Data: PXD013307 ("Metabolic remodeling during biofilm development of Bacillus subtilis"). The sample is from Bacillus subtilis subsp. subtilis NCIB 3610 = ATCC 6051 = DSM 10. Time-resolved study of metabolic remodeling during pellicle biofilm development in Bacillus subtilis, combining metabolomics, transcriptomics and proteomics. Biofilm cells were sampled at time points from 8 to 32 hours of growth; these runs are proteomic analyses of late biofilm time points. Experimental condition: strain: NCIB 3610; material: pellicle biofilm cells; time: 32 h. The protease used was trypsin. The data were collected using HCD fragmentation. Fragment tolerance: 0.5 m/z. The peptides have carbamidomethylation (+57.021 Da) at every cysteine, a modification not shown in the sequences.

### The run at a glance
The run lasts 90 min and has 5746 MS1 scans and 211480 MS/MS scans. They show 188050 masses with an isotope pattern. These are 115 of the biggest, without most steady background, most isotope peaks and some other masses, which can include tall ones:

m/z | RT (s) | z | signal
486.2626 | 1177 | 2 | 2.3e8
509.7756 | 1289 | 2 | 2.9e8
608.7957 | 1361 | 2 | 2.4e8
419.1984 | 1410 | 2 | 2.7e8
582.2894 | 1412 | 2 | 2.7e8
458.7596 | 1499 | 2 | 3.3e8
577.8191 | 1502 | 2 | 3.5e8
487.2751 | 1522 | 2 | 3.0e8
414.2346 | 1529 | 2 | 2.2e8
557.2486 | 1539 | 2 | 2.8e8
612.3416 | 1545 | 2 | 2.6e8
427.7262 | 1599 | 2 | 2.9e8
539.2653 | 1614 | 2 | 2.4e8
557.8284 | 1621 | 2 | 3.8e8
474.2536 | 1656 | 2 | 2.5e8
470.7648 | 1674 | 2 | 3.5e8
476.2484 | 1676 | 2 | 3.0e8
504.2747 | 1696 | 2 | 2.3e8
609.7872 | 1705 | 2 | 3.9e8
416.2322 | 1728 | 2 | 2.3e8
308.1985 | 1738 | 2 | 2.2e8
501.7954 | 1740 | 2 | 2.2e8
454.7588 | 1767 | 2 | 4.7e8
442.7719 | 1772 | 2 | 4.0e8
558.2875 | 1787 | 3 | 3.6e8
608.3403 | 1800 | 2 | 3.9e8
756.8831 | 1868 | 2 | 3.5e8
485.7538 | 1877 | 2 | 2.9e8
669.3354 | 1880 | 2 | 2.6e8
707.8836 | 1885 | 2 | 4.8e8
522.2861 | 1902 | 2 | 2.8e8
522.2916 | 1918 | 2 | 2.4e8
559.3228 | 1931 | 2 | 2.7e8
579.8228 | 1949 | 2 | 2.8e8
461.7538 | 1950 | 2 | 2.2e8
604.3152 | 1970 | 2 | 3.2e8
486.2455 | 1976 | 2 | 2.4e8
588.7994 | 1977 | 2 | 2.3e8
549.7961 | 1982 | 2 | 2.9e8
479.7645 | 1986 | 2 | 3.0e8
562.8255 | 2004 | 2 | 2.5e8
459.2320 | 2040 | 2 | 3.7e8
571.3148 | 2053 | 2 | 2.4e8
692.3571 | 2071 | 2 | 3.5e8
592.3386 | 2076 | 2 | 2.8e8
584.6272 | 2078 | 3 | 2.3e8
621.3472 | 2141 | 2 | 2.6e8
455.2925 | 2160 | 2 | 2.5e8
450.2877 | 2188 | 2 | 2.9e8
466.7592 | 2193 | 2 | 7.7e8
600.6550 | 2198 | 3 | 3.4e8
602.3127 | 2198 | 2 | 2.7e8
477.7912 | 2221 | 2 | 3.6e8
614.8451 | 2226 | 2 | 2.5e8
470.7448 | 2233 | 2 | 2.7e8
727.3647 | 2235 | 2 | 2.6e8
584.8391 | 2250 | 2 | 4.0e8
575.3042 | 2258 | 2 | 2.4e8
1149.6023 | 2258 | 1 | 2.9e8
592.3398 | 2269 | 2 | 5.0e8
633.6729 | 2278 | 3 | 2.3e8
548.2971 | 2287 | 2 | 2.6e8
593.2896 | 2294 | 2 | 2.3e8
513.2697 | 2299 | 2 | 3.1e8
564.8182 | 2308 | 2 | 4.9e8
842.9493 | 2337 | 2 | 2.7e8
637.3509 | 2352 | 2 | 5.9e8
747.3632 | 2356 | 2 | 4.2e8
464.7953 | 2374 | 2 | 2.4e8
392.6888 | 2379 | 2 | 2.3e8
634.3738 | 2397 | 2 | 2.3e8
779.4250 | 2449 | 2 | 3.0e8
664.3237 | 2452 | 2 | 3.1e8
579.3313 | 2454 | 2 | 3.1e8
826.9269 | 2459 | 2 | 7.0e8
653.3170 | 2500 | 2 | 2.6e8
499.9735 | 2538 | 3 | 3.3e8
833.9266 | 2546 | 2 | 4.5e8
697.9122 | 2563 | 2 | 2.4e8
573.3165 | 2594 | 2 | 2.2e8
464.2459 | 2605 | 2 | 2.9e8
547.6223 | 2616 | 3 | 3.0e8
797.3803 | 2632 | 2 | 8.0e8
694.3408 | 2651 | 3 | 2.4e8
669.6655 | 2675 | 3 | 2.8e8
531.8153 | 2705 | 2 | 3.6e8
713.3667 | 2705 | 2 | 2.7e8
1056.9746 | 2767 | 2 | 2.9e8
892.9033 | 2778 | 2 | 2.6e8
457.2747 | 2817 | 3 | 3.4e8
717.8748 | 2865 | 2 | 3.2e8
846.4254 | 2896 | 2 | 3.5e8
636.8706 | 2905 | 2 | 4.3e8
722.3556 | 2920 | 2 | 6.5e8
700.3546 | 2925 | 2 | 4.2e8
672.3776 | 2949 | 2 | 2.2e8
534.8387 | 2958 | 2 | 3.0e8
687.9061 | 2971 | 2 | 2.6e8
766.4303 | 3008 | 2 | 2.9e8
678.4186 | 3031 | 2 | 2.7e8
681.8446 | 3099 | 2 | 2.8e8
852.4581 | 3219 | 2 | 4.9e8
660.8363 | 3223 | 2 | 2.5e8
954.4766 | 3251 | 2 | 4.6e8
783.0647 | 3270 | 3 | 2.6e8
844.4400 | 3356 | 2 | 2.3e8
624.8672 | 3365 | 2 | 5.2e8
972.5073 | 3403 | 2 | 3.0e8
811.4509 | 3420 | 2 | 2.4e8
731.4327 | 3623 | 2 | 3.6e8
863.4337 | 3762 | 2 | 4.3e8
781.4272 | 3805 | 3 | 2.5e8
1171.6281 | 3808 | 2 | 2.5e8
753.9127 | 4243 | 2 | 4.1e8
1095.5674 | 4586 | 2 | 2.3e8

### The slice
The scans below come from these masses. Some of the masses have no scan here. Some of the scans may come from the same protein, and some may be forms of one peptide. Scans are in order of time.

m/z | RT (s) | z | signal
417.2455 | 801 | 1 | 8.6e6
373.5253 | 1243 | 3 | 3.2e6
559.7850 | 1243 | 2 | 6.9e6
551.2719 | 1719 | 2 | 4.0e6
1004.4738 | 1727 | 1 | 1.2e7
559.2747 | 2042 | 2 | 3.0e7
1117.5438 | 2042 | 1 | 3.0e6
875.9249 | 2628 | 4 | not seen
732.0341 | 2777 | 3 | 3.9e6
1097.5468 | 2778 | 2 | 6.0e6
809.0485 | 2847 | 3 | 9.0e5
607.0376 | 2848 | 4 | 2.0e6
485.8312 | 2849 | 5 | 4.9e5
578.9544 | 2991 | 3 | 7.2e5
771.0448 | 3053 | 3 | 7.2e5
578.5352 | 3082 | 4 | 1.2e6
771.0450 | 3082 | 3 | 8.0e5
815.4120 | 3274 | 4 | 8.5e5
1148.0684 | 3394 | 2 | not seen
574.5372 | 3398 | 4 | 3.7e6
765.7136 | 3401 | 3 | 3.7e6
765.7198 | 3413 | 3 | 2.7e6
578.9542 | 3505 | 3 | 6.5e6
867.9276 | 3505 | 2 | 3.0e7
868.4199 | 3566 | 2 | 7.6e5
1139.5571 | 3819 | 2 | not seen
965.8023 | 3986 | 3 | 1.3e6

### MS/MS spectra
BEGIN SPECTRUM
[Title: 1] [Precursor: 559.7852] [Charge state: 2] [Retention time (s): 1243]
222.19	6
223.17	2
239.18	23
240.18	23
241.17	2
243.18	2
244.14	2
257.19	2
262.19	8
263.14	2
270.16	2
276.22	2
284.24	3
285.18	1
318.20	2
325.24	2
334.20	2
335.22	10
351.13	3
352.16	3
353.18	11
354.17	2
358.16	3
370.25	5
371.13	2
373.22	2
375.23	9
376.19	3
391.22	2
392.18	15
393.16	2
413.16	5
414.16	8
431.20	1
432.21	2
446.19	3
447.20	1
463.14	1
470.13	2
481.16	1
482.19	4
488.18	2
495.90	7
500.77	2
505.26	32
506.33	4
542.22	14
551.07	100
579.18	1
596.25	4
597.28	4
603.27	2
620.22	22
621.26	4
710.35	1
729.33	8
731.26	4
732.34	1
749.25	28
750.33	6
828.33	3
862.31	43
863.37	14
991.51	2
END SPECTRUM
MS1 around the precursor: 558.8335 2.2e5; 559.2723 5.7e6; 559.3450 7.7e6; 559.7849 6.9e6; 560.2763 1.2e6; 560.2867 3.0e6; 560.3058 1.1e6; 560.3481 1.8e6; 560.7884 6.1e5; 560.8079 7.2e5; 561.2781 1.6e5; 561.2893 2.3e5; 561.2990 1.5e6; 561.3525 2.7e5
Likeliest peptide: QKLEDLGCR
Posterior probability: 99%
From: Amidohydrolase AmhX (amhX, P54983)
Peak assignments: 551.07 prec-H2O²⁺, 862.31 y7, 505.26 y4, 749.25 y6, 240.18 b2-NH3, 239.18 b2-H2O, 620.22 y5, 392.18 y3, 863.37 y7+i, 353.18 b3-NH3, 335.22 y2, 375.23 y6²⁺ or y3-NH3, 495.90 y8²⁺, 750.33 y6+i, 370.25 b3, 596.25 b5-H2O, 482.19 b4-NH3, 731.26 y6-H2O, 506.33 y4+i, 621.26 y5+i, 352.16 b3-H2O, 354.17 b3-NH3+i, 393.16 y3+i

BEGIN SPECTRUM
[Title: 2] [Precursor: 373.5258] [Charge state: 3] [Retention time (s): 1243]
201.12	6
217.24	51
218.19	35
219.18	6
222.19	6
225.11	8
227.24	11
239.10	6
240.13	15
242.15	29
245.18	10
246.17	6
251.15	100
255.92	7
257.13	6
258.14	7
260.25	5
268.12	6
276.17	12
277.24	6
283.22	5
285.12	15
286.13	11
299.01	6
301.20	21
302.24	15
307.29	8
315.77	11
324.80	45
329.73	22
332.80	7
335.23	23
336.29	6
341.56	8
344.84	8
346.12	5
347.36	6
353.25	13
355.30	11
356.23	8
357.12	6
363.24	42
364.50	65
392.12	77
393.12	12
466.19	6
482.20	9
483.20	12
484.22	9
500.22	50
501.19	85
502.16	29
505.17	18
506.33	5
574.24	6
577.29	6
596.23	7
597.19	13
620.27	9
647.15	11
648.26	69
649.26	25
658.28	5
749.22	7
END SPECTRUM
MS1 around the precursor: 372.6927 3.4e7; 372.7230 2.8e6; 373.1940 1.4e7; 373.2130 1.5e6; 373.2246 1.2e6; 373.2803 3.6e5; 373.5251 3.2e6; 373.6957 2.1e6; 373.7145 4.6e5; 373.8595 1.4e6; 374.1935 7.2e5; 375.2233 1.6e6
The same neutral mass as scan 1, at another charge and at about the same time. Shared peaks include scan 1's y2, y3, y4, y5 and y6.
Likeliest peptide: QKLEDLGCR
Posterior probability: 99%
From: Amidohydrolase AmhX (amhX, P54983)
Peak assignments: 392.12 y3, 364.50 b6²⁺, 335.23 y2, 505.17 y4, 240.13 b2-NH3, 353.25 b3-NH3, 393.12 y3+i, 355.30 b6-H2O²⁺, 620.27 y5, 749.22 y6, 239.10 b2-H2O, 506.33 y4+i

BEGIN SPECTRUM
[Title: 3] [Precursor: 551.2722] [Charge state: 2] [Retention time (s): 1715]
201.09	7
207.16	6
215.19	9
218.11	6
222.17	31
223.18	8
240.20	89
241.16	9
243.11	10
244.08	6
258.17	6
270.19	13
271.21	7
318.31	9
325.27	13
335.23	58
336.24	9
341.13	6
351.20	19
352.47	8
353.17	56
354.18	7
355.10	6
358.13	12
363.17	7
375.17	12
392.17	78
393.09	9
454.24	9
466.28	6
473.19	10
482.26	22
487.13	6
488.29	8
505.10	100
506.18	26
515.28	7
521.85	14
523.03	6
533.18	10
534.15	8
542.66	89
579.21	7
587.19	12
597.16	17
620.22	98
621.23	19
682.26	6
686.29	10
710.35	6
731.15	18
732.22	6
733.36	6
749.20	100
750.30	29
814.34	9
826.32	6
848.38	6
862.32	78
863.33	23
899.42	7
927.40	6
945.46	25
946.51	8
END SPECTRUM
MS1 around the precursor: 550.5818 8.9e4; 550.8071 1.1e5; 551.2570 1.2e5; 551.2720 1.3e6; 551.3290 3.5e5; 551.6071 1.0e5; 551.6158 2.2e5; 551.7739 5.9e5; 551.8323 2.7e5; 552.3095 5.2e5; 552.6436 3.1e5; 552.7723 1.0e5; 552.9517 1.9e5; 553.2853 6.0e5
Compared with scan 2, this peptide measures about 17.03 Da lighter. Recurring here: that scan's y2, y3, y4, y5 and y6.
Likeliest peptide: (-17.03)-QKLEDLGCR
Posterior probability: 99%
From: Amidohydrolase AmhX (amhX, P54983)
Peak assignments: 505.10 y4, 749.20 y6, 620.22 y5, 240.20 b2, 542.66 prec-H2O²⁺, 862.32 y7, 392.17 y3, 335.23 y2, 353.17 b3, 222.17 b2-H2O, 506.18 y4+i, 863.33 y7+i, 482.26 b4, 621.23 y5+i, 597.16 b5, 325.27 a3, 393.09 y3+i, 488.29 y4-NH3, 354.18 b3+i, 579.21 b5-H2O, 899.42 a8, 927.40 b8, 682.26 a6, 710.35 b6

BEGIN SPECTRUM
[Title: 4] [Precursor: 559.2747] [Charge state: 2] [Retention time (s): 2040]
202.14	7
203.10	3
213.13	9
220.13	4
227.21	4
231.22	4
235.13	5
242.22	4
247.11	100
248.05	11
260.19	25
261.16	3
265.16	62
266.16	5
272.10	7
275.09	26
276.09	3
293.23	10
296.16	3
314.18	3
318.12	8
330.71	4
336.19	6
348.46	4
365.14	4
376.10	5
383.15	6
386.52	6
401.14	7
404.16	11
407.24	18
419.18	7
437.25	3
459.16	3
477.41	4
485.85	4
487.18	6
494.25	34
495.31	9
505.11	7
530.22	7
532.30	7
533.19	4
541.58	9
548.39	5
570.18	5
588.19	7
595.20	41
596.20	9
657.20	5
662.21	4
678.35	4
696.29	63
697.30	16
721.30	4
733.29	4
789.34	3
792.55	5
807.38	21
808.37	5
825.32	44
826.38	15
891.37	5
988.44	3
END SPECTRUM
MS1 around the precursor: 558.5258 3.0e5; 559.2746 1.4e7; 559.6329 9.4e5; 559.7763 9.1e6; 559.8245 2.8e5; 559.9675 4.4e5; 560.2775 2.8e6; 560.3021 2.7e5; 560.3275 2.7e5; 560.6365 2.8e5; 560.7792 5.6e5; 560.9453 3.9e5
Likeliest peptide: EYETTSFLK
Posterior probability: 99%
From: Amidohydrolase AmhX (amhX, P54983)
Peak assignments: 696.29 y6, 265.16 a2, 825.32 y7, 595.20 y5, 494.25 y4, 275.09 b2-H2O, 260.19 y2, 807.38 y7-H2O, 407.24 y3, 697.30 y6+i, 826.38 y7+i, 404.16 b3-H2O, 293.23 b2, 596.20 y5+i, 495.31 y4+i, 505.11 b4-H2O, 678.35 y6-H2O, 242.22 y2-H2O, 988.44 y8

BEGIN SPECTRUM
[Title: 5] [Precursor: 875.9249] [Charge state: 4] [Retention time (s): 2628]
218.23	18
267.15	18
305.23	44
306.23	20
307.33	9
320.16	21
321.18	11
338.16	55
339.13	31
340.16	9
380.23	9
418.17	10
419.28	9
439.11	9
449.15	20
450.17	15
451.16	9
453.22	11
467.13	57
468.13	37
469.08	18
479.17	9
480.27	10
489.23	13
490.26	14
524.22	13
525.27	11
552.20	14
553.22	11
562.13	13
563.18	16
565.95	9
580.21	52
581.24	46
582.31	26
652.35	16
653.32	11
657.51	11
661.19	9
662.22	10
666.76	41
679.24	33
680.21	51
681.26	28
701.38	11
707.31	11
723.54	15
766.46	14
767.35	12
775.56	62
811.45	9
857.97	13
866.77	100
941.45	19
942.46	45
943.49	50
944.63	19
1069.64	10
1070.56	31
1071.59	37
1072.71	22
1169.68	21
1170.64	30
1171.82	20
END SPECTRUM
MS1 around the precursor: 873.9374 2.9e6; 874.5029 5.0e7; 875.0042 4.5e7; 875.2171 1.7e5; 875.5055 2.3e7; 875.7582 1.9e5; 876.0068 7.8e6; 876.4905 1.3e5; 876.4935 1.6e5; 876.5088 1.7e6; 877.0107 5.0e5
Likeliest peptide: no reliable match

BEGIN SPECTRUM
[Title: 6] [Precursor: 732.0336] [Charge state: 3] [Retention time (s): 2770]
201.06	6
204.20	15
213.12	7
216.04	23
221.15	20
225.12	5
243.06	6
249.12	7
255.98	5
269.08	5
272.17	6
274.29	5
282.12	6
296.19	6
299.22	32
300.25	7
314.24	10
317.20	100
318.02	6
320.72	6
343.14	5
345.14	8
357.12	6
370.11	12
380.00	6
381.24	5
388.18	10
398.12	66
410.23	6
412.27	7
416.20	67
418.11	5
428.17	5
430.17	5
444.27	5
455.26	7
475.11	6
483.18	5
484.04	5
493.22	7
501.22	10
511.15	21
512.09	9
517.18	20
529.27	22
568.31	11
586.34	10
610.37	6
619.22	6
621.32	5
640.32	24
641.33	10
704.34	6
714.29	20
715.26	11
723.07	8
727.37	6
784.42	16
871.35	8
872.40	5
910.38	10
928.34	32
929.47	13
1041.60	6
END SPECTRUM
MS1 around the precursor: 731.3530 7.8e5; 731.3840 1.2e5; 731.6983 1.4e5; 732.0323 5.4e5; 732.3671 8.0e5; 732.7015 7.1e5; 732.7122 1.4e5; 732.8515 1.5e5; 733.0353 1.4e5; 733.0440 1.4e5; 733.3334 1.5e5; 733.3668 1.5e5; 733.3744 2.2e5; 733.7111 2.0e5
Likeliest peptide: TFSDCTGVVGEIGSGSPVVAVR
Posterior probability: 99%
From: Amidohydrolase AmhX (amhX, P54983)
Peak assignments: 928.34 y10, 640.32 y6, 221.15 a2, 784.42 y8, 929.47 y10+i, 568.31 b11-H2O²⁺, 910.38 y10-H2O, 641.33 y6+i, 871.35 y9, 345.14 y3, 249.12 b2, 727.37 y7, 1041.60 y11, 444.27 y4, 274.29 y2

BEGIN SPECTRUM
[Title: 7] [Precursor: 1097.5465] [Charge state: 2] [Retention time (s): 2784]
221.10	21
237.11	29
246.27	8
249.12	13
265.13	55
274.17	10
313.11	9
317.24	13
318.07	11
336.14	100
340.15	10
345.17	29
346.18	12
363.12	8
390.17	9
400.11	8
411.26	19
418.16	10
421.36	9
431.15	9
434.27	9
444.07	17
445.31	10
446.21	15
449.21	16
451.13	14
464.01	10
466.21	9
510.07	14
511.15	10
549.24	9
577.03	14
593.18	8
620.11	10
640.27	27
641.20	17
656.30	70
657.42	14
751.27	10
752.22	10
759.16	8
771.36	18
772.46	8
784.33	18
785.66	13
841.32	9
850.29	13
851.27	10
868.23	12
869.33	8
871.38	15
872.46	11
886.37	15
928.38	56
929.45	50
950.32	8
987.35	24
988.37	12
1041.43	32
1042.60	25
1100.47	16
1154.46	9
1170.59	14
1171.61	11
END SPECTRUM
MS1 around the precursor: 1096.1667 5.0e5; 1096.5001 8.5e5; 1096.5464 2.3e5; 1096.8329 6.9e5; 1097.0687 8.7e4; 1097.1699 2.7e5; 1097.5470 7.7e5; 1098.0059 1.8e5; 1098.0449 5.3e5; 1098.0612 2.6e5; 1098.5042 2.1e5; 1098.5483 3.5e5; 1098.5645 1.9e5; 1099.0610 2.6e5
Same neutral mass as scan 6, at another charge and at about the same time. Shared peaks include that scan's y2, y3, y4, y6, y8, y9, y10 and y11.
Likeliest peptide: TFSDCTGVVGEIGSGSPVVAVR
Posterior probability: 99%
From: Amidohydrolase AmhX (amhX, P54983)
Peak assignments: 336.14 b3, 928.38 y10, 1041.43 y11, 345.17 y3, 640.27 y6, 1042.60 y11+i, 221.10 a2, 784.33 y8, 444.07 y4, 871.38 y9, 451.13 b4, 1170.59 y12, 249.12 b2, 850.29 b8-H2O, 868.23 b8, 1171.61 y12+i, 872.46 y9+i, 274.17 y2, 751.27 b7-H2O, 593.18 b5-H2O, 869.33 b8+i, 950.32 b9-NH3

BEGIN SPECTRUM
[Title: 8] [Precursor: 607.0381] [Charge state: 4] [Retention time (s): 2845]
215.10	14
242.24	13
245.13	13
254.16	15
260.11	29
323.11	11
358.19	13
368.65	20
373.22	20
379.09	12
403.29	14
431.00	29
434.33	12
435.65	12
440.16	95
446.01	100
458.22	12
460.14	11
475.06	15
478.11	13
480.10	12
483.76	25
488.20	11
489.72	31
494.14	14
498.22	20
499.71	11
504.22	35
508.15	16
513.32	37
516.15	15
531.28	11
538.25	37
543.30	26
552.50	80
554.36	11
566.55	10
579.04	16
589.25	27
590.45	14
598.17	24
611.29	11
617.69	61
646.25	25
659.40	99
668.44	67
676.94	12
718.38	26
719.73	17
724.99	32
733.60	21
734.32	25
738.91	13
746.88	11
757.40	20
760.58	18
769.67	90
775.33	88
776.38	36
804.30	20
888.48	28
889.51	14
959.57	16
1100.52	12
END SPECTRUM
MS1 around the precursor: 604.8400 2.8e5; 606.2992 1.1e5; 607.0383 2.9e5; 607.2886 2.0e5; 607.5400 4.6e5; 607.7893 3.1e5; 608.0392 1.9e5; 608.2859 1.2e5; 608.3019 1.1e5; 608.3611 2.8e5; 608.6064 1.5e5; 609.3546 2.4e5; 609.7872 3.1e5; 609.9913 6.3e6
Likeliest peptide: ANHSCGHDSHMTMALGTLMLLK
Posterior probability: 99%
From: Amidohydrolase AmhX (amhX, P54983)
Peak assignments: 446.01 b12³⁺, 659.40 b12-H2O²⁺, 440.16 b8²⁺, 769.67 b14²⁺, 775.33 y7, 552.50 b10²⁺, 668.44 b12²⁺, 617.69 b11²⁺, 513.32 b14³⁺, 776.38 y7+i, 504.22 y4, 489.72 b13³⁺, 260.11 y2, 888.48 y8, 718.38 y6, 733.60 b13²⁺, 757.40 y7-H2O, 373.22 y3, 959.57 y9, 889.51 y8+i, 323.11 b3

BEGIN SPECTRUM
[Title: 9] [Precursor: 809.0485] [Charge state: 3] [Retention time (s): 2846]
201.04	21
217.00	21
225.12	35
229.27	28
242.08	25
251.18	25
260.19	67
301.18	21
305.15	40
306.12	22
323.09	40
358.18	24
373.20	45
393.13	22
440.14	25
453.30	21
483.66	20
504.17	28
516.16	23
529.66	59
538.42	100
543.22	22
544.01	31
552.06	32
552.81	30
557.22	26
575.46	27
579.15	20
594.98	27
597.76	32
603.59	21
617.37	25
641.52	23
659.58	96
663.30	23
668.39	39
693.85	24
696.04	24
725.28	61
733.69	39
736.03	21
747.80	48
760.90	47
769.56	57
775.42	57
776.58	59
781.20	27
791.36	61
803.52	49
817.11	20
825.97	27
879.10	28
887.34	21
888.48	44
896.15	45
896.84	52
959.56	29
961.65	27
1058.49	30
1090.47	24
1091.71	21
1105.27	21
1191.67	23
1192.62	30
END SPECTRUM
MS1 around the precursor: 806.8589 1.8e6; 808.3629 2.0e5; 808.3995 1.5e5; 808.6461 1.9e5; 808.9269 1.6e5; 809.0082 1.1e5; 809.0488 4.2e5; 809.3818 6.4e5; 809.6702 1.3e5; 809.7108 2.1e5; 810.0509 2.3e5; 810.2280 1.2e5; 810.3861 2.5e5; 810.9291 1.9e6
The same neutral mass as scan 8, at another charge and at about the same time. Recurring here: that scan's b13²⁺, b14²⁺, y2, y3, y4, y7, y8 and y9.
Likeliest peptide: ANHSCGHDSHMTMALGTLMLLK
Posterior probability: 99%
From: Amidohydrolase AmhX (amhX, P54983)
Peak assignments: 260.19 y2, 769.56 b14²⁺, 775.42 y7, 373.20 y3, 888.48 y8, 323.09 b3, 668.39 b12²⁺, 733.69 b13²⁺, 552.06 b10²⁺ or b5-H2O, 959.56 y9, 504.17 y4, 961.65 b18²⁺, 825.97 b15²⁺, 242.08 y2-H2O, 617.37 y5, 440.14 b8²⁺, 1090.47 y10, 641.52 b18³⁺, 1191.67 y11, 393.13 b4-NH3, 603.59 b17³⁺, 483.66 b9²⁺

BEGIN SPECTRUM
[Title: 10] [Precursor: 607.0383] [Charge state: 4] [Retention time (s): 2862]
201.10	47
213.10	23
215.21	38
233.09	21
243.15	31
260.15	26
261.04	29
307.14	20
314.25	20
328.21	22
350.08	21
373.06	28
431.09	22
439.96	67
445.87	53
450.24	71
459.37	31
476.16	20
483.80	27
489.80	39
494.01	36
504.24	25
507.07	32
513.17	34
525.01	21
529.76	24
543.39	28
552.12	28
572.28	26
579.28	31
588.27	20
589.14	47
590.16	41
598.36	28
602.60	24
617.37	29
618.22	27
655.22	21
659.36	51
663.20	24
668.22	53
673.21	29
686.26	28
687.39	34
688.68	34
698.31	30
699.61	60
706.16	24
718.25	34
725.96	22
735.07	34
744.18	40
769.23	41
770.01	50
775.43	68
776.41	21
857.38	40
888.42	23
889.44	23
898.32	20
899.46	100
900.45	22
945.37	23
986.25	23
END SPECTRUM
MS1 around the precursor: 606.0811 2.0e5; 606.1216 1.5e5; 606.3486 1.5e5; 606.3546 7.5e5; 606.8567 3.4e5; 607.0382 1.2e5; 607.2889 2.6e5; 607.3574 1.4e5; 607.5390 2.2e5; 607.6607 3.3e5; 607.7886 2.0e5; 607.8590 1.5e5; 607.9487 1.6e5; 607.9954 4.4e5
Same neutral mass as scan 9, in a different charge state and at about the same time. Recurring here: scan 9's b12²⁺, b14²⁺, y2, y4, y5, y7 and y8.
Likeliest peptide: ANHSCGHDSHMTMALGTLMLLK
Posterior probability: 99%
From: Amidohydrolase AmhX (amhX, P54983)
Peak assignments: 775.43 y7, 668.22 b12²⁺, 769.23 b14²⁺, 489.80 b13³⁺, 718.25 y6, 617.37 y5, 552.12 b5-H2O or b10²⁺, 260.15 y2, 504.24 y4, 602.60 prec-H2O⁴⁺, 888.42 y8, 776.41 y7+i, 314.25 b6²⁺

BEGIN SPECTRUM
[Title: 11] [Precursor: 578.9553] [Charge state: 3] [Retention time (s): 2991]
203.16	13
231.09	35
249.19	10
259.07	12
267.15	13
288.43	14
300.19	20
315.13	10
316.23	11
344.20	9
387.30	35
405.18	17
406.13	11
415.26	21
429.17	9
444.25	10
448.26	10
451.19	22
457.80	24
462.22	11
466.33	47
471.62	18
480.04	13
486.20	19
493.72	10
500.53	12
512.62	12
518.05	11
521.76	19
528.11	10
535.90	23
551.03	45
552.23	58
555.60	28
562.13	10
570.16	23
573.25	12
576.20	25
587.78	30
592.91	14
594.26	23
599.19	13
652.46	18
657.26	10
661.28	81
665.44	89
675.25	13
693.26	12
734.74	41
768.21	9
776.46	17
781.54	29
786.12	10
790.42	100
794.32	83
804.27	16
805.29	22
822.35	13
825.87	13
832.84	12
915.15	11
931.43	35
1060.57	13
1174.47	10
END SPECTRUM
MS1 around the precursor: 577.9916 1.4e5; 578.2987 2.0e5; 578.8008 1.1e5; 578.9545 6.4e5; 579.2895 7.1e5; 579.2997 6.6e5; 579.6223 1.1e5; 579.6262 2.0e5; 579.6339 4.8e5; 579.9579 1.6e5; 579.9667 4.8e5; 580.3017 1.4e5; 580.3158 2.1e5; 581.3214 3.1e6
Likeliest peptide: ADIDALWQEVNGTFR
Posterior probability: 99%
From: Amidohydrolase AmhX (amhX, P54983)
Peak assignments: 661.28 y11²⁺, 576.20 y5-H2O, 594.26 y5, 415.26 b4, 300.19 b3, 486.20 b5, 521.76 b9²⁺, 405.18 y3-H2O, 822.35 y7, 599.19 b6, 693.26 y6, 832.84 y14²⁺, 573.25 prec-H2O³⁺, 462.22 y4-H2O, 448.26 b8-H2O²⁺

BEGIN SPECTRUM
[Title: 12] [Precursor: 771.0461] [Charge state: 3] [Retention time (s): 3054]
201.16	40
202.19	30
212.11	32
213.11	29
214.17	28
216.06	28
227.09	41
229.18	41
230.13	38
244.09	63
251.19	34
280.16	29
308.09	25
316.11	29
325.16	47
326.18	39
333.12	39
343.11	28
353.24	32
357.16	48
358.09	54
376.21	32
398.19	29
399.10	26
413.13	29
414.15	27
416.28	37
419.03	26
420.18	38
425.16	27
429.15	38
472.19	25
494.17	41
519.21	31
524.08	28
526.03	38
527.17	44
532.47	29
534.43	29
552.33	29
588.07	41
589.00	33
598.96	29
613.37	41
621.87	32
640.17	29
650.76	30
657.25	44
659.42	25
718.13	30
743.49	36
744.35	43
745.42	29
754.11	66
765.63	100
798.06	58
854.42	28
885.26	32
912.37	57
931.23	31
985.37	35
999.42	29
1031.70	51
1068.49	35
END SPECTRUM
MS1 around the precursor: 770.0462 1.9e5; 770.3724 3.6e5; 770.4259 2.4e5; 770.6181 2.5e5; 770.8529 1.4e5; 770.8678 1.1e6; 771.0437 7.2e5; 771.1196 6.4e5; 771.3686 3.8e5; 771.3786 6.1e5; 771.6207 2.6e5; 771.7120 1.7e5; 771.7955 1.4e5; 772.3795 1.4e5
Likeliest peptide: QTIM(+15.99)DIFEHLHANPEVSWK
Posterior probability: 99%
From: Amidohydrolase AmhX (amhX, P54983)
Peak assignments: 657.25 y16³⁺, 333.12 y2, 420.18 y3, 985.37 y16²⁺, 519.21 y4, 316.11 y2-NH3, 534.43 y9²⁺, 343.11 b3, 854.42 y14²⁺, 472.19 b4-H2O, 659.42 y11²⁺

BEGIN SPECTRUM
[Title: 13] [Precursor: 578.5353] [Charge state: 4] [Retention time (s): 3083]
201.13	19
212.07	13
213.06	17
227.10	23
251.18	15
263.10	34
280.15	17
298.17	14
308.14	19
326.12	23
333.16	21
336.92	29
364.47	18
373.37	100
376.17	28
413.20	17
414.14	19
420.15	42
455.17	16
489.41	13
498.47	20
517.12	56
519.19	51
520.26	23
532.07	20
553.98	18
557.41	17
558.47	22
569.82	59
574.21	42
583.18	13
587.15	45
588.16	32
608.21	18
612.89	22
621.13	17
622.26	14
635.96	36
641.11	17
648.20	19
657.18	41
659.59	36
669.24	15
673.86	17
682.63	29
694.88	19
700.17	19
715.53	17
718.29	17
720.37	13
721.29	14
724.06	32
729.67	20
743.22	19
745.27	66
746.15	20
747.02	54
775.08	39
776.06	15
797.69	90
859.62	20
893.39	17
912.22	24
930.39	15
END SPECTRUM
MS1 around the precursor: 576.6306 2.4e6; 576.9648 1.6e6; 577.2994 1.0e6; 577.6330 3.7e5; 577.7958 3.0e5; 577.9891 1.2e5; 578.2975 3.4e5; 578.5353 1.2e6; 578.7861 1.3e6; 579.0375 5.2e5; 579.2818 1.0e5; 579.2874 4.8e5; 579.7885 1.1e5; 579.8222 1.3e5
The same neutral mass as scan 12, at another charge and at about the same time. The peaks in common include that scan's y2, y3, y4, y11²⁺ and y16³⁺.
Likeliest peptide: QTIM(+15.99)DIFEHLHANPEVSWK
Posterior probability: 99%
From: Amidohydrolase AmhX (amhX, P54983)
Peak assignments: 373.37 y6²⁺, 797.69 y13²⁺, 745.27 y6, 569.82 y14³⁺, 519.19 y4, 587.15 b5-H2O, 574.21 prec-H2O⁴⁺, 420.15 y3, 657.18 y16³⁺, 659.59 y11²⁺, 724.06 y12²⁺, 326.12 b3-NH3, 520.26 y4+i, 333.16 y2, 746.15 y6+i, 694.88 y17³⁺, 648.20 y5, 700.17 b6-H2O, 213.06 b2-NH3, 718.29 b6, 930.39 y8, 212.07 b2-H2O

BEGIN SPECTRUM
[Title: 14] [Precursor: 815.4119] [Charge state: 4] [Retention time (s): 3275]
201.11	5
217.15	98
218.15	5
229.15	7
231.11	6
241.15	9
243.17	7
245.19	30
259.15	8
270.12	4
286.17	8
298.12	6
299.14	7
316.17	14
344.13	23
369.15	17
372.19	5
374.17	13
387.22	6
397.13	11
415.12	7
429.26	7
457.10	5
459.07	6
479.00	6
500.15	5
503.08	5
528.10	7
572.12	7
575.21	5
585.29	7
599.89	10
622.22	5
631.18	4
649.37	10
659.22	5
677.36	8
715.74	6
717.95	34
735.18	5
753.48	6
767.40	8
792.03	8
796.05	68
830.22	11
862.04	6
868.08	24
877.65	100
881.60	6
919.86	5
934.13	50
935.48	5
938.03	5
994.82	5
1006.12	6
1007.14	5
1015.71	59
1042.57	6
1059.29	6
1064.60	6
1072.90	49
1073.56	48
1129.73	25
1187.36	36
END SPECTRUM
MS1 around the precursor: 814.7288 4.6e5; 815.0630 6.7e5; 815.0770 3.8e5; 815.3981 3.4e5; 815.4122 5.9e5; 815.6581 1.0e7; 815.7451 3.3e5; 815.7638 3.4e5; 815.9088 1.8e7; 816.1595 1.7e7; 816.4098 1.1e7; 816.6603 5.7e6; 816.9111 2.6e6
Likeliest peptide: MIEEGVLDDINYLYGVHVRPIQETQNGR
Posterior probability: 99%
From: a variant or close relative of Amidohydrolase AmhX (amhX, P54983)
Peak assignments: 877.65 y15²⁺, 217.15 a2, 796.05 y14²⁺, 1015.71 y17²⁺, 934.13 y16²⁺, 1072.90 y18²⁺, 717.95 y12²⁺, 245.19 b2, 374.17 b3, 830.22 y21³⁺, 599.89 y10²⁺, 649.37 y11²⁺, 677.36 y17³⁺, 1042.57 y9, 659.22 b6, 575.21 y5, 503.08 b4

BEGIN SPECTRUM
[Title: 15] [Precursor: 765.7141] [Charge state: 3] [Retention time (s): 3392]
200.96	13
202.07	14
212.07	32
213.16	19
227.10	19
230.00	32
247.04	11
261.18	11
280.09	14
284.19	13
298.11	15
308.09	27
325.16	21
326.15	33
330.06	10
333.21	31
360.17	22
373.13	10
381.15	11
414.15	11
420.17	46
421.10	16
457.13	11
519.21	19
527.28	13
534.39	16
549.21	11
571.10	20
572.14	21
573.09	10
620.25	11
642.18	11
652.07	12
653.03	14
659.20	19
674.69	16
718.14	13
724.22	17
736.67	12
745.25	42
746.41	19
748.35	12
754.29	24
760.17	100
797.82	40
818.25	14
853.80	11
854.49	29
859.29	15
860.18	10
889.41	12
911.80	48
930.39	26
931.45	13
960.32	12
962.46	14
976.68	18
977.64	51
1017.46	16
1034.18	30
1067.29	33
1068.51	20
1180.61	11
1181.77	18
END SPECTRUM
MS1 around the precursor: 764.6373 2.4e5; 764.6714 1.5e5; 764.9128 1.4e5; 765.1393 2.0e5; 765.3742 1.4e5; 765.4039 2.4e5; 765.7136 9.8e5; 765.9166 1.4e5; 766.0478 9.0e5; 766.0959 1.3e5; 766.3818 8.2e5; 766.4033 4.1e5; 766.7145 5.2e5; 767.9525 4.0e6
Compared with scan 13, this peptide measures about 15.99 Da lighter. Recurring here: scan 13's y2, y3, y4, y6, y6²⁺, y8, y11²⁺ and y13²⁺.
Likeliest peptide: QTIMDIFEHLHANPEVSWK
Posterior probability: 99%
From: Amidohydrolase AmhX (amhX, P54983)
Peak assignments: 911.80 y15²⁺, 420.17 y3, 745.25 y6, 797.82 y13²⁺, 326.15 b3-NH3, 212.07 b2-H2O, 230.00 b2, 333.21 y2, 930.39 y8, 572.14 b5-NH3, 325.16 b3-H2O, 519.21 y4, 659.20 y11²⁺, 746.41 y6+i, 534.39 y9²⁺, 421.10 y3+i, 859.29 y7, 202.07 a2, 931.45 y8+i, 1180.61 y10, 853.80 y14²⁺, 457.13 b4-NH3, 860.18 y7+i, 573.09 b5-NH3+i, 373.13 y6²⁺

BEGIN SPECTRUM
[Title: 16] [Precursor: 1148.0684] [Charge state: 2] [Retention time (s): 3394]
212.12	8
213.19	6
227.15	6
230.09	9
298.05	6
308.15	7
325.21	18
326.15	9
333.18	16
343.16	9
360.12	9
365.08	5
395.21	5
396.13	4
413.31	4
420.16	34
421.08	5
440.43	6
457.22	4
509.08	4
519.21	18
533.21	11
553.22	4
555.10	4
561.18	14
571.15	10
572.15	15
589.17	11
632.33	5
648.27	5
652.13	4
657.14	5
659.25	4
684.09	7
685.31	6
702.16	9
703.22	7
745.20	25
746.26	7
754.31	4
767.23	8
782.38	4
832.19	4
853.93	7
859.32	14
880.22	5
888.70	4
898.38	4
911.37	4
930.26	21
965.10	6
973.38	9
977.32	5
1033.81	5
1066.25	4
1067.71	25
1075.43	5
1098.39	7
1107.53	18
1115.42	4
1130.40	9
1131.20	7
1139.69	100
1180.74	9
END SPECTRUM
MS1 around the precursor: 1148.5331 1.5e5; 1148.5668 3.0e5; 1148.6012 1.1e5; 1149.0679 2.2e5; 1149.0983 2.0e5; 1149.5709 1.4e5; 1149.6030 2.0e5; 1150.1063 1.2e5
The same neutral mass as scan 15, in a different charge state and at about the same time. The peaks in common include scan 15's y4, y6, y7, y8, y10, y11²⁺, y14²⁺ and y15²⁺.
Likeliest peptide: QTIMDIFEHLHANPEVSWK
Posterior probability: 99%
From: Amidohydrolase AmhX (amhX, P54983)
Peak assignments: 420.16 y3, 745.20 y6, 930.26 y8, 325.21 b3-H2O, 519.21 y4, 333.18 y2, 572.15 b5-NH3, 561.18 a5, 859.32 y7, 589.17 b5, 571.15 b5-H2O, 1180.74 y10, 230.09 b2, 343.16 b3, 702.16 b6, 212.12 b2-H2O, 853.93 y14²⁺, 1098.39 b9-NH3, 746.26 y6+i, 421.08 y3+i, 648.27 y5, 659.25 y11²⁺, 1115.42 b9, 832.19 b7-NH3, 457.22 b4-NH3, 911.37 y15²⁺

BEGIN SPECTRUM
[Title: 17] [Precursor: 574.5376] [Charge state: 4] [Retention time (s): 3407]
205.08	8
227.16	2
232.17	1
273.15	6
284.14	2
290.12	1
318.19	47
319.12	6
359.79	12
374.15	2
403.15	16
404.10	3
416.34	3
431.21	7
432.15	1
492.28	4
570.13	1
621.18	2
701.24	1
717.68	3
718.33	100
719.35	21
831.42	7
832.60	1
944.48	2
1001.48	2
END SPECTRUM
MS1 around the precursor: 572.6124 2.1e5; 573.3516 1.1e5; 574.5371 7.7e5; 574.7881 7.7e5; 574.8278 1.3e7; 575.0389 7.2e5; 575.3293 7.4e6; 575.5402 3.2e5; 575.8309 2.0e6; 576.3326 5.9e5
Likeliest peptide: QTIMDIFEHLHANPEVSWK
Posterior probability: 60%
From: Amidohydrolase AmhX (amhX, P54983), if the peptide is right
Peak assignments: 403.15 y3-NH3, 831.42 b7-H2O, 404.10 y3-NH3+i, 832.60 b7-H2O+i

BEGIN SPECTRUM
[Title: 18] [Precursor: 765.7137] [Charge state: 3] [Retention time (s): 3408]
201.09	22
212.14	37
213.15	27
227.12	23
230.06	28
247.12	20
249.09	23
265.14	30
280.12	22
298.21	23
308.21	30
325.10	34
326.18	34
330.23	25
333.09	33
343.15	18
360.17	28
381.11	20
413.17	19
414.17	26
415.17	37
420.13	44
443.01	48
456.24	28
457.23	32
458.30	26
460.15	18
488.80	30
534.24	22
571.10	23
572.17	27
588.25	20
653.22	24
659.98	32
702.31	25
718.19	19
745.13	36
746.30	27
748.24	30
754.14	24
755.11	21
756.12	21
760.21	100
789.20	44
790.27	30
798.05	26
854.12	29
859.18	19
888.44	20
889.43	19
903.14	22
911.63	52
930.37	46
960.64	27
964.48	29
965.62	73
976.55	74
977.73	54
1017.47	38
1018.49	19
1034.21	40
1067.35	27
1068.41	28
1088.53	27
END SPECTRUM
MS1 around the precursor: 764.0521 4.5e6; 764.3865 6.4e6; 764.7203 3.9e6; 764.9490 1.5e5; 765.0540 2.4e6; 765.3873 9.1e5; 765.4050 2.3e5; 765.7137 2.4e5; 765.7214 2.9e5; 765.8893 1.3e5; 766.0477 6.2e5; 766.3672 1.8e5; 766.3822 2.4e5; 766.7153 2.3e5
The same precursor as scan 15 and at about the same time. Recurring here: that scan's y2, y3, y6, y7, y8, y9²⁺, y14²⁺ and y15²⁺.
Likeliest peptide: QTIMDIFEHLHANPEVSWK
Posterior probability: 99%
From: Amidohydrolase AmhX (amhX, P54983)
Peak assignments: 911.63 y15²⁺, 930.37 y8, 420.13 y3, 745.13 y6, 325.10 b3-H2O or y5²⁺, 333.09 y2, 854.12 y14²⁺, 230.06 b2, 456.24 b4-H2O or b11³⁺, 1067.35 y9, 572.17 b5-NH3, 702.31 b6, 571.10 b5-H2O, 534.24 y9²⁺, 859.18 y7, 343.15 b3

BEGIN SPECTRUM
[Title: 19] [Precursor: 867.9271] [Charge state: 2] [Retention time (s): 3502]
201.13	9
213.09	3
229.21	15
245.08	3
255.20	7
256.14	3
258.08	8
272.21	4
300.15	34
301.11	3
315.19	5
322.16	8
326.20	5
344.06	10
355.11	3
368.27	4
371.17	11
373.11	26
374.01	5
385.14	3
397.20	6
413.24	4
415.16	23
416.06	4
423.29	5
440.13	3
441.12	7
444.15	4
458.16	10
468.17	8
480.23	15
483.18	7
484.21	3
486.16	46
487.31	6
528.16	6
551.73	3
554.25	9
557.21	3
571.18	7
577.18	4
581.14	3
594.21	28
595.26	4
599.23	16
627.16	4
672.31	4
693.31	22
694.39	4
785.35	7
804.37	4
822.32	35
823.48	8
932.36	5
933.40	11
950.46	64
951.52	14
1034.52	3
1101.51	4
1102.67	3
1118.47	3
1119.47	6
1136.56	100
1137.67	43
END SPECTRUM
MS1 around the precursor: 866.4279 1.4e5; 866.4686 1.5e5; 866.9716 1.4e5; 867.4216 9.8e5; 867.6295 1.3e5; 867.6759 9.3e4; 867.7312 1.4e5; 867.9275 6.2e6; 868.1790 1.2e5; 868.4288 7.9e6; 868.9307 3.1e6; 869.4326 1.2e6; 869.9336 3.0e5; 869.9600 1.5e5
The same neutral mass as scan 11, in a different charge state, but 9 min later. Shared peaks include that scan's b3, b4, b5, b6, y5, y6 and y7.
Likeliest peptide: ADIDALWQEVNGTFR
Posterior probability: 99%
From: Amidohydrolase AmhX (amhX, P54983)
Peak assignments: 1136.56 y9, 950.46 y8, 486.16 b5, 1137.67 y9+i, 822.32 y7, 300.15 b3, 594.21 y5, 415.16 b4, 693.31 y6, 599.23 b6, 480.23 y4, 951.52 y8+i, 933.40 y8-NH3, 458.16 a5, 823.48 y7+i, 322.16 y2, 468.17 b5-H2O, 785.35 b7, 571.18 a6, 1119.47 y9-NH3, 487.31 b5+i, 397.20 b4-H2O, 423.29 y3, 932.36 y8-H2O, 272.21 a3, 577.18 y5-NH3, 595.26 y5+i, 694.39 y6+i, 416.06 b4+i, 804.37 y7-H2O, 1118.47 y9-H2O

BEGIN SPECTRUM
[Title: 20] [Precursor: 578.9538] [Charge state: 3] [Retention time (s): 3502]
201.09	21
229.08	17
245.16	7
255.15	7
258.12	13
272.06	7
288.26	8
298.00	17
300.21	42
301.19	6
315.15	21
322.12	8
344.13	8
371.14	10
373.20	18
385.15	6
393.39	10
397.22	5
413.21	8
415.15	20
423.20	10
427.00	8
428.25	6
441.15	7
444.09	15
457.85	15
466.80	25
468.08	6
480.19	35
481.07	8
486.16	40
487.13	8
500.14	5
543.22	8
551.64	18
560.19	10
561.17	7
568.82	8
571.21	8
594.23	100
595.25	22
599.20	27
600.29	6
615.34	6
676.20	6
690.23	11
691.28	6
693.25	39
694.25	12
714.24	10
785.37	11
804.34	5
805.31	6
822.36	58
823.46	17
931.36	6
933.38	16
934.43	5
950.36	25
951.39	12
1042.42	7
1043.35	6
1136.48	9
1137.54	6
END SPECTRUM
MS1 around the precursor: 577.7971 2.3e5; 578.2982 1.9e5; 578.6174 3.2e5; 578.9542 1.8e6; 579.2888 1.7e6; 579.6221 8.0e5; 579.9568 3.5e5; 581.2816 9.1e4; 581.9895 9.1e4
Same neutral mass as scan 19, at another charge and at about the same time. Recurring here: scan 19's y2, y3, y4, y5, y6, y7, y8 and y9.
Likeliest peptide: ADIDALWQEVNGTFR
Posterior probability: 99%
From: Amidohydrolase AmhX (amhX, P54983)
Peak assignments: 594.23 y5, 822.36 y7, 300.21 b3 or b6²⁺, 486.16 b5, 693.25 y6, 480.19 y4, 599.20 b6, 466.80 y8-H2O²⁺, 950.36 y8, 595.25 y5+i, 415.15 b4, 823.46 y7+i, 933.38 y8-NH3, 694.25 y6+i, 951.39 y8+i, 785.37 b7, 560.19 y9-NH3²⁺ or y9-H2O²⁺, 423.20 y3, 393.39 b7²⁺, 1136.48 y9, 571.21 b10²⁺ or a6, 487.13 b5+i, 568.82 y9²⁺, 322.12 y2, 481.07 y4+i, 272.06 a3, 1042.42 b9, 805.31 y7-NH3, 600.29 b6+i, 1137.54 y9+i, 676.20 y6-NH3, 468.08 b5-H2O, 1043.35 b9+i, 934.43 y8-NH3+i, 804.34 y7-H2O

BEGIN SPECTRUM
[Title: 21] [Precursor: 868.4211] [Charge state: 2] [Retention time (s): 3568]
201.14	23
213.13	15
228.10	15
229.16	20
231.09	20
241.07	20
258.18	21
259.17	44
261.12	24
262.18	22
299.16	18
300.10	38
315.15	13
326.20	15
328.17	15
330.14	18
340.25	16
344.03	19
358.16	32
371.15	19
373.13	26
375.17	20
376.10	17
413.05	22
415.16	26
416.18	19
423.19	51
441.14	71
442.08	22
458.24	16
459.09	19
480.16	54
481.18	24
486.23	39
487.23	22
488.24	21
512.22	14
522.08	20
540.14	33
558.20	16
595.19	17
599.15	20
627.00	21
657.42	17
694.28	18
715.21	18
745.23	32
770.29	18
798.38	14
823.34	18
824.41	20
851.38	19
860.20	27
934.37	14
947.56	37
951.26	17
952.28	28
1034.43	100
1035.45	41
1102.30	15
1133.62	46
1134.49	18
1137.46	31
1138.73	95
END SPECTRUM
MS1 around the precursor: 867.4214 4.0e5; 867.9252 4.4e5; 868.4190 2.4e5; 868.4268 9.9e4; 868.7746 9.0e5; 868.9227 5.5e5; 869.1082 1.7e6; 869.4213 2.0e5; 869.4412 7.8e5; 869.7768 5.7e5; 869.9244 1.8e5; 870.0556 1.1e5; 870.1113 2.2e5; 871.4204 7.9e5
Against scan 11, the neutral mass is about 0.98 Da heavier. Shared peaks include scan 11's b3, b4, b5 and b6.
Likeliest peptide: ADIDALWQEVN(+0.98)GTFR
Posterior probability: 95%
From: Amidohydrolase AmhX (amhX, P54983)
Peak assignments: 480.16 y4, 423.19 y3, 486.23 b5, 300.10 b3, 1137.46 y9, 415.16 b4, 599.15 b6, 823.34 y7, 694.28 y6, 595.19 y5, 458.24 a5, 934.37 y8-NH3

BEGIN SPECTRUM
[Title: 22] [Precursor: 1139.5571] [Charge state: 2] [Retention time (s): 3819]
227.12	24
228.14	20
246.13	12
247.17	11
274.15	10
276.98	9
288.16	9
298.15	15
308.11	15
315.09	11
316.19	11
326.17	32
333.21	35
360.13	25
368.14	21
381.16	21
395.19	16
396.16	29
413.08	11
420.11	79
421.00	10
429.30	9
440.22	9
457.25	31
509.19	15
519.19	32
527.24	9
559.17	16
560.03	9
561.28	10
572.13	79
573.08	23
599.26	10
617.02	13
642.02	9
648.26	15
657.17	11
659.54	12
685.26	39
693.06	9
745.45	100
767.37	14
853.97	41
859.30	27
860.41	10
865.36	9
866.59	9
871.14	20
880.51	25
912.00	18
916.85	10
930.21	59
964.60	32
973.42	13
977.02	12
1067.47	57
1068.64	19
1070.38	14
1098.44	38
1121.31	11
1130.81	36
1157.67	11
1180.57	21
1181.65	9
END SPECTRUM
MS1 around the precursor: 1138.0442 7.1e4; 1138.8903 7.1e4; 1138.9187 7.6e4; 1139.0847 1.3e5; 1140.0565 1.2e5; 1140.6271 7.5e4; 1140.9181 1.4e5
Compared with scan 18, the neutral mass is about 17.02 Da lighter. The peaks in common include scan 18's y2, y3, y6, y7, y9 and y14²⁺. Shifted by that mass: scan 18's b3 to 326.17, b6 to 685.26.
Likeliest peptide: (-17.03)-QTIMDIFEHLHANPEVSWK
Posterior probability: 99%
From: Amidohydrolase AmhX (amhX, P54983)
Peak assignments: 745.45 y6, 572.13 b5, 420.11 y3, 930.21 y8 or b16²⁺, 1067.47 y9, 853.97 y14²⁺, 685.26 b6, 1098.44 b9, 1130.81 prec-H2O²⁺, 333.21 y2, 519.19 y4, 326.17 b3, 457.25 b4, 859.30 y7, 573.08 b5+i, 1180.57 y10, 1068.64 y9+i, 308.11 b3-H2O, 648.26 y5, 298.15 a3, 977.02 y16²⁺, 659.54 y11²⁺, 315.09 y2-H2O, 657.17 a6, 421.00 y3+i, 860.41 y7+i, 429.30 a4, 440.22 b4-NH3, 1181.65 y10+i

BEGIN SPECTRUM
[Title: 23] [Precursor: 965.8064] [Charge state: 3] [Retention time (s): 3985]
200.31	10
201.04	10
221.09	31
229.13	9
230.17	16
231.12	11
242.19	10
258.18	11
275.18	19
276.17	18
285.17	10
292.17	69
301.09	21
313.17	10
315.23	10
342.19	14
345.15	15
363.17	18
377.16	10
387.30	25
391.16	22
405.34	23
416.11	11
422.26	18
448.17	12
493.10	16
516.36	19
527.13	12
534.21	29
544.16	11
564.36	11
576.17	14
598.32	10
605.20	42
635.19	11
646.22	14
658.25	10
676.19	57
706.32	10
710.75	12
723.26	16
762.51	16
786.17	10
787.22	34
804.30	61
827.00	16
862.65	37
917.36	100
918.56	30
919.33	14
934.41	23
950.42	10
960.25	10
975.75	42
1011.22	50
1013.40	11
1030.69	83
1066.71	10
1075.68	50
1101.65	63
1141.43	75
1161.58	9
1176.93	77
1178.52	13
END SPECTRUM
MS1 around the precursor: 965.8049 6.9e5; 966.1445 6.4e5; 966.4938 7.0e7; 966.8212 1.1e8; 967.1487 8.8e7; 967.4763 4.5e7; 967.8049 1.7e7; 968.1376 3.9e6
Likeliest peptide: AQTN(+0.98)QAMEALIAETERACEAAAAAFGAK
Posterior probability: 50%
Alternatives: AQTNQAMEALIAETERACEAAAAAFGAK at M+1 (prob. 25%); AQ(+0.98)TNQAMEALIAETERACEAAAAAFGAK (prob. 10%)
From: a variant or close relative of Amidohydrolase AmhX (amhX, P54983)
Peak assignments, taking the likeliest candidate: 1176.93 y23²⁺, 1141.43 y22²⁺, 1011.22 y20²⁺, 1075.68 y21²⁺, 975.75 y19²⁺, 862.65 y17²⁺, 301.09 b3, 275.18 y3, 422.26 y4, 762.51 y15²⁺, 493.10 y5, 827.00 y16²⁺, 527.13 b5-NH3, 564.36 y6, 258.18 y3-NH3, 544.16 b5, 416.11 b4, 635.19 y7, 1066.71 y21-H2O²⁺ or y11, 201.04 y2-NH3, 706.32 y8, 598.32 b6-NH3

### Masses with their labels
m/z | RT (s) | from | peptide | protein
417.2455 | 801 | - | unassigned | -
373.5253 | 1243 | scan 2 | QKLEDLGCR | amhX
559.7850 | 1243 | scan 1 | QKLEDLGCR | amhX
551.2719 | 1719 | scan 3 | (-17.03)-QKLEDLGCR | amhX
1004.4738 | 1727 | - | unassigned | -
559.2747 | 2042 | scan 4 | EYETTSFLK | amhX
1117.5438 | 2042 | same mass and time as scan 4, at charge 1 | EYETTSFLK | amhX
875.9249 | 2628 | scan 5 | unassigned | -
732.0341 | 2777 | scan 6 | TFSDCTGVVGEIGSGSPVVAVR | amhX
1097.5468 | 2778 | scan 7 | TFSDCTGVVGEIGSGSPVVAVR | amhX
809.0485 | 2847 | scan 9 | ANHSCGHDSHMTMALGTLMLLK | amhX
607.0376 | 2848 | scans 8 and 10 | ANHSCGHDSHMTMALGTLMLLK | amhX
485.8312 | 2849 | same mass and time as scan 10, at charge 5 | ANHSCGHDSHMTMALGTLMLLK | amhX
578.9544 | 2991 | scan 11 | ADIDALWQEVNGTFR | amhX
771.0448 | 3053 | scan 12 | QTIM(+15.99)DIFEHLHANPEVSWK | amhX
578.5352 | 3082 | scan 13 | QTIM(+15.99)DIFEHLHANPEVSWK | amhX
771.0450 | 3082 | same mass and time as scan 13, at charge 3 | QTIM(+15.99)DIFEHLHANPEVSWK | amhX
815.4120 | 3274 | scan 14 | MIEEGVLDDINYLYGVHVRPIQETQNGR | a variant or close relative of amhX
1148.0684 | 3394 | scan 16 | QTIMDIFEHLHANPEVSWK | amhX
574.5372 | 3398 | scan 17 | QTIMDIFEHLHANPEVSWK (uncertain) | amhX, if the peptide is right
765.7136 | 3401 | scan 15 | QTIMDIFEHLHANPEVSWK | amhX
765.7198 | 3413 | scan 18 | QTIMDIFEHLHANPEVSWK | amhX
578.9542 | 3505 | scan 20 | ADIDALWQEVNGTFR | amhX
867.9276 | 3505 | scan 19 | ADIDALWQEVNGTFR | amhX
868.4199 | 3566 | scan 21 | ADIDALWQEVN(+0.98)GTFR | amhX
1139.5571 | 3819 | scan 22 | (-17.03)-QTIMDIFEHLHANPEVSWK | amhX
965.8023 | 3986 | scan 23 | AQTN(+0.98)QAMEALIAETERACEAAAAAFGAK (uncertain) | a variant or close relative of amhX

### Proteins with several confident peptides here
- Scans 1, 2, 3, 4, 6, 7, 8, 9, 10, 11, 12, 13, 14, 15, 16, 18, 19, 20, 21, 22 and 23: 8 peptides of Amidohydrolase AmhX (amhX, P54983) or of its close relatives. Scan 17 may belong here too.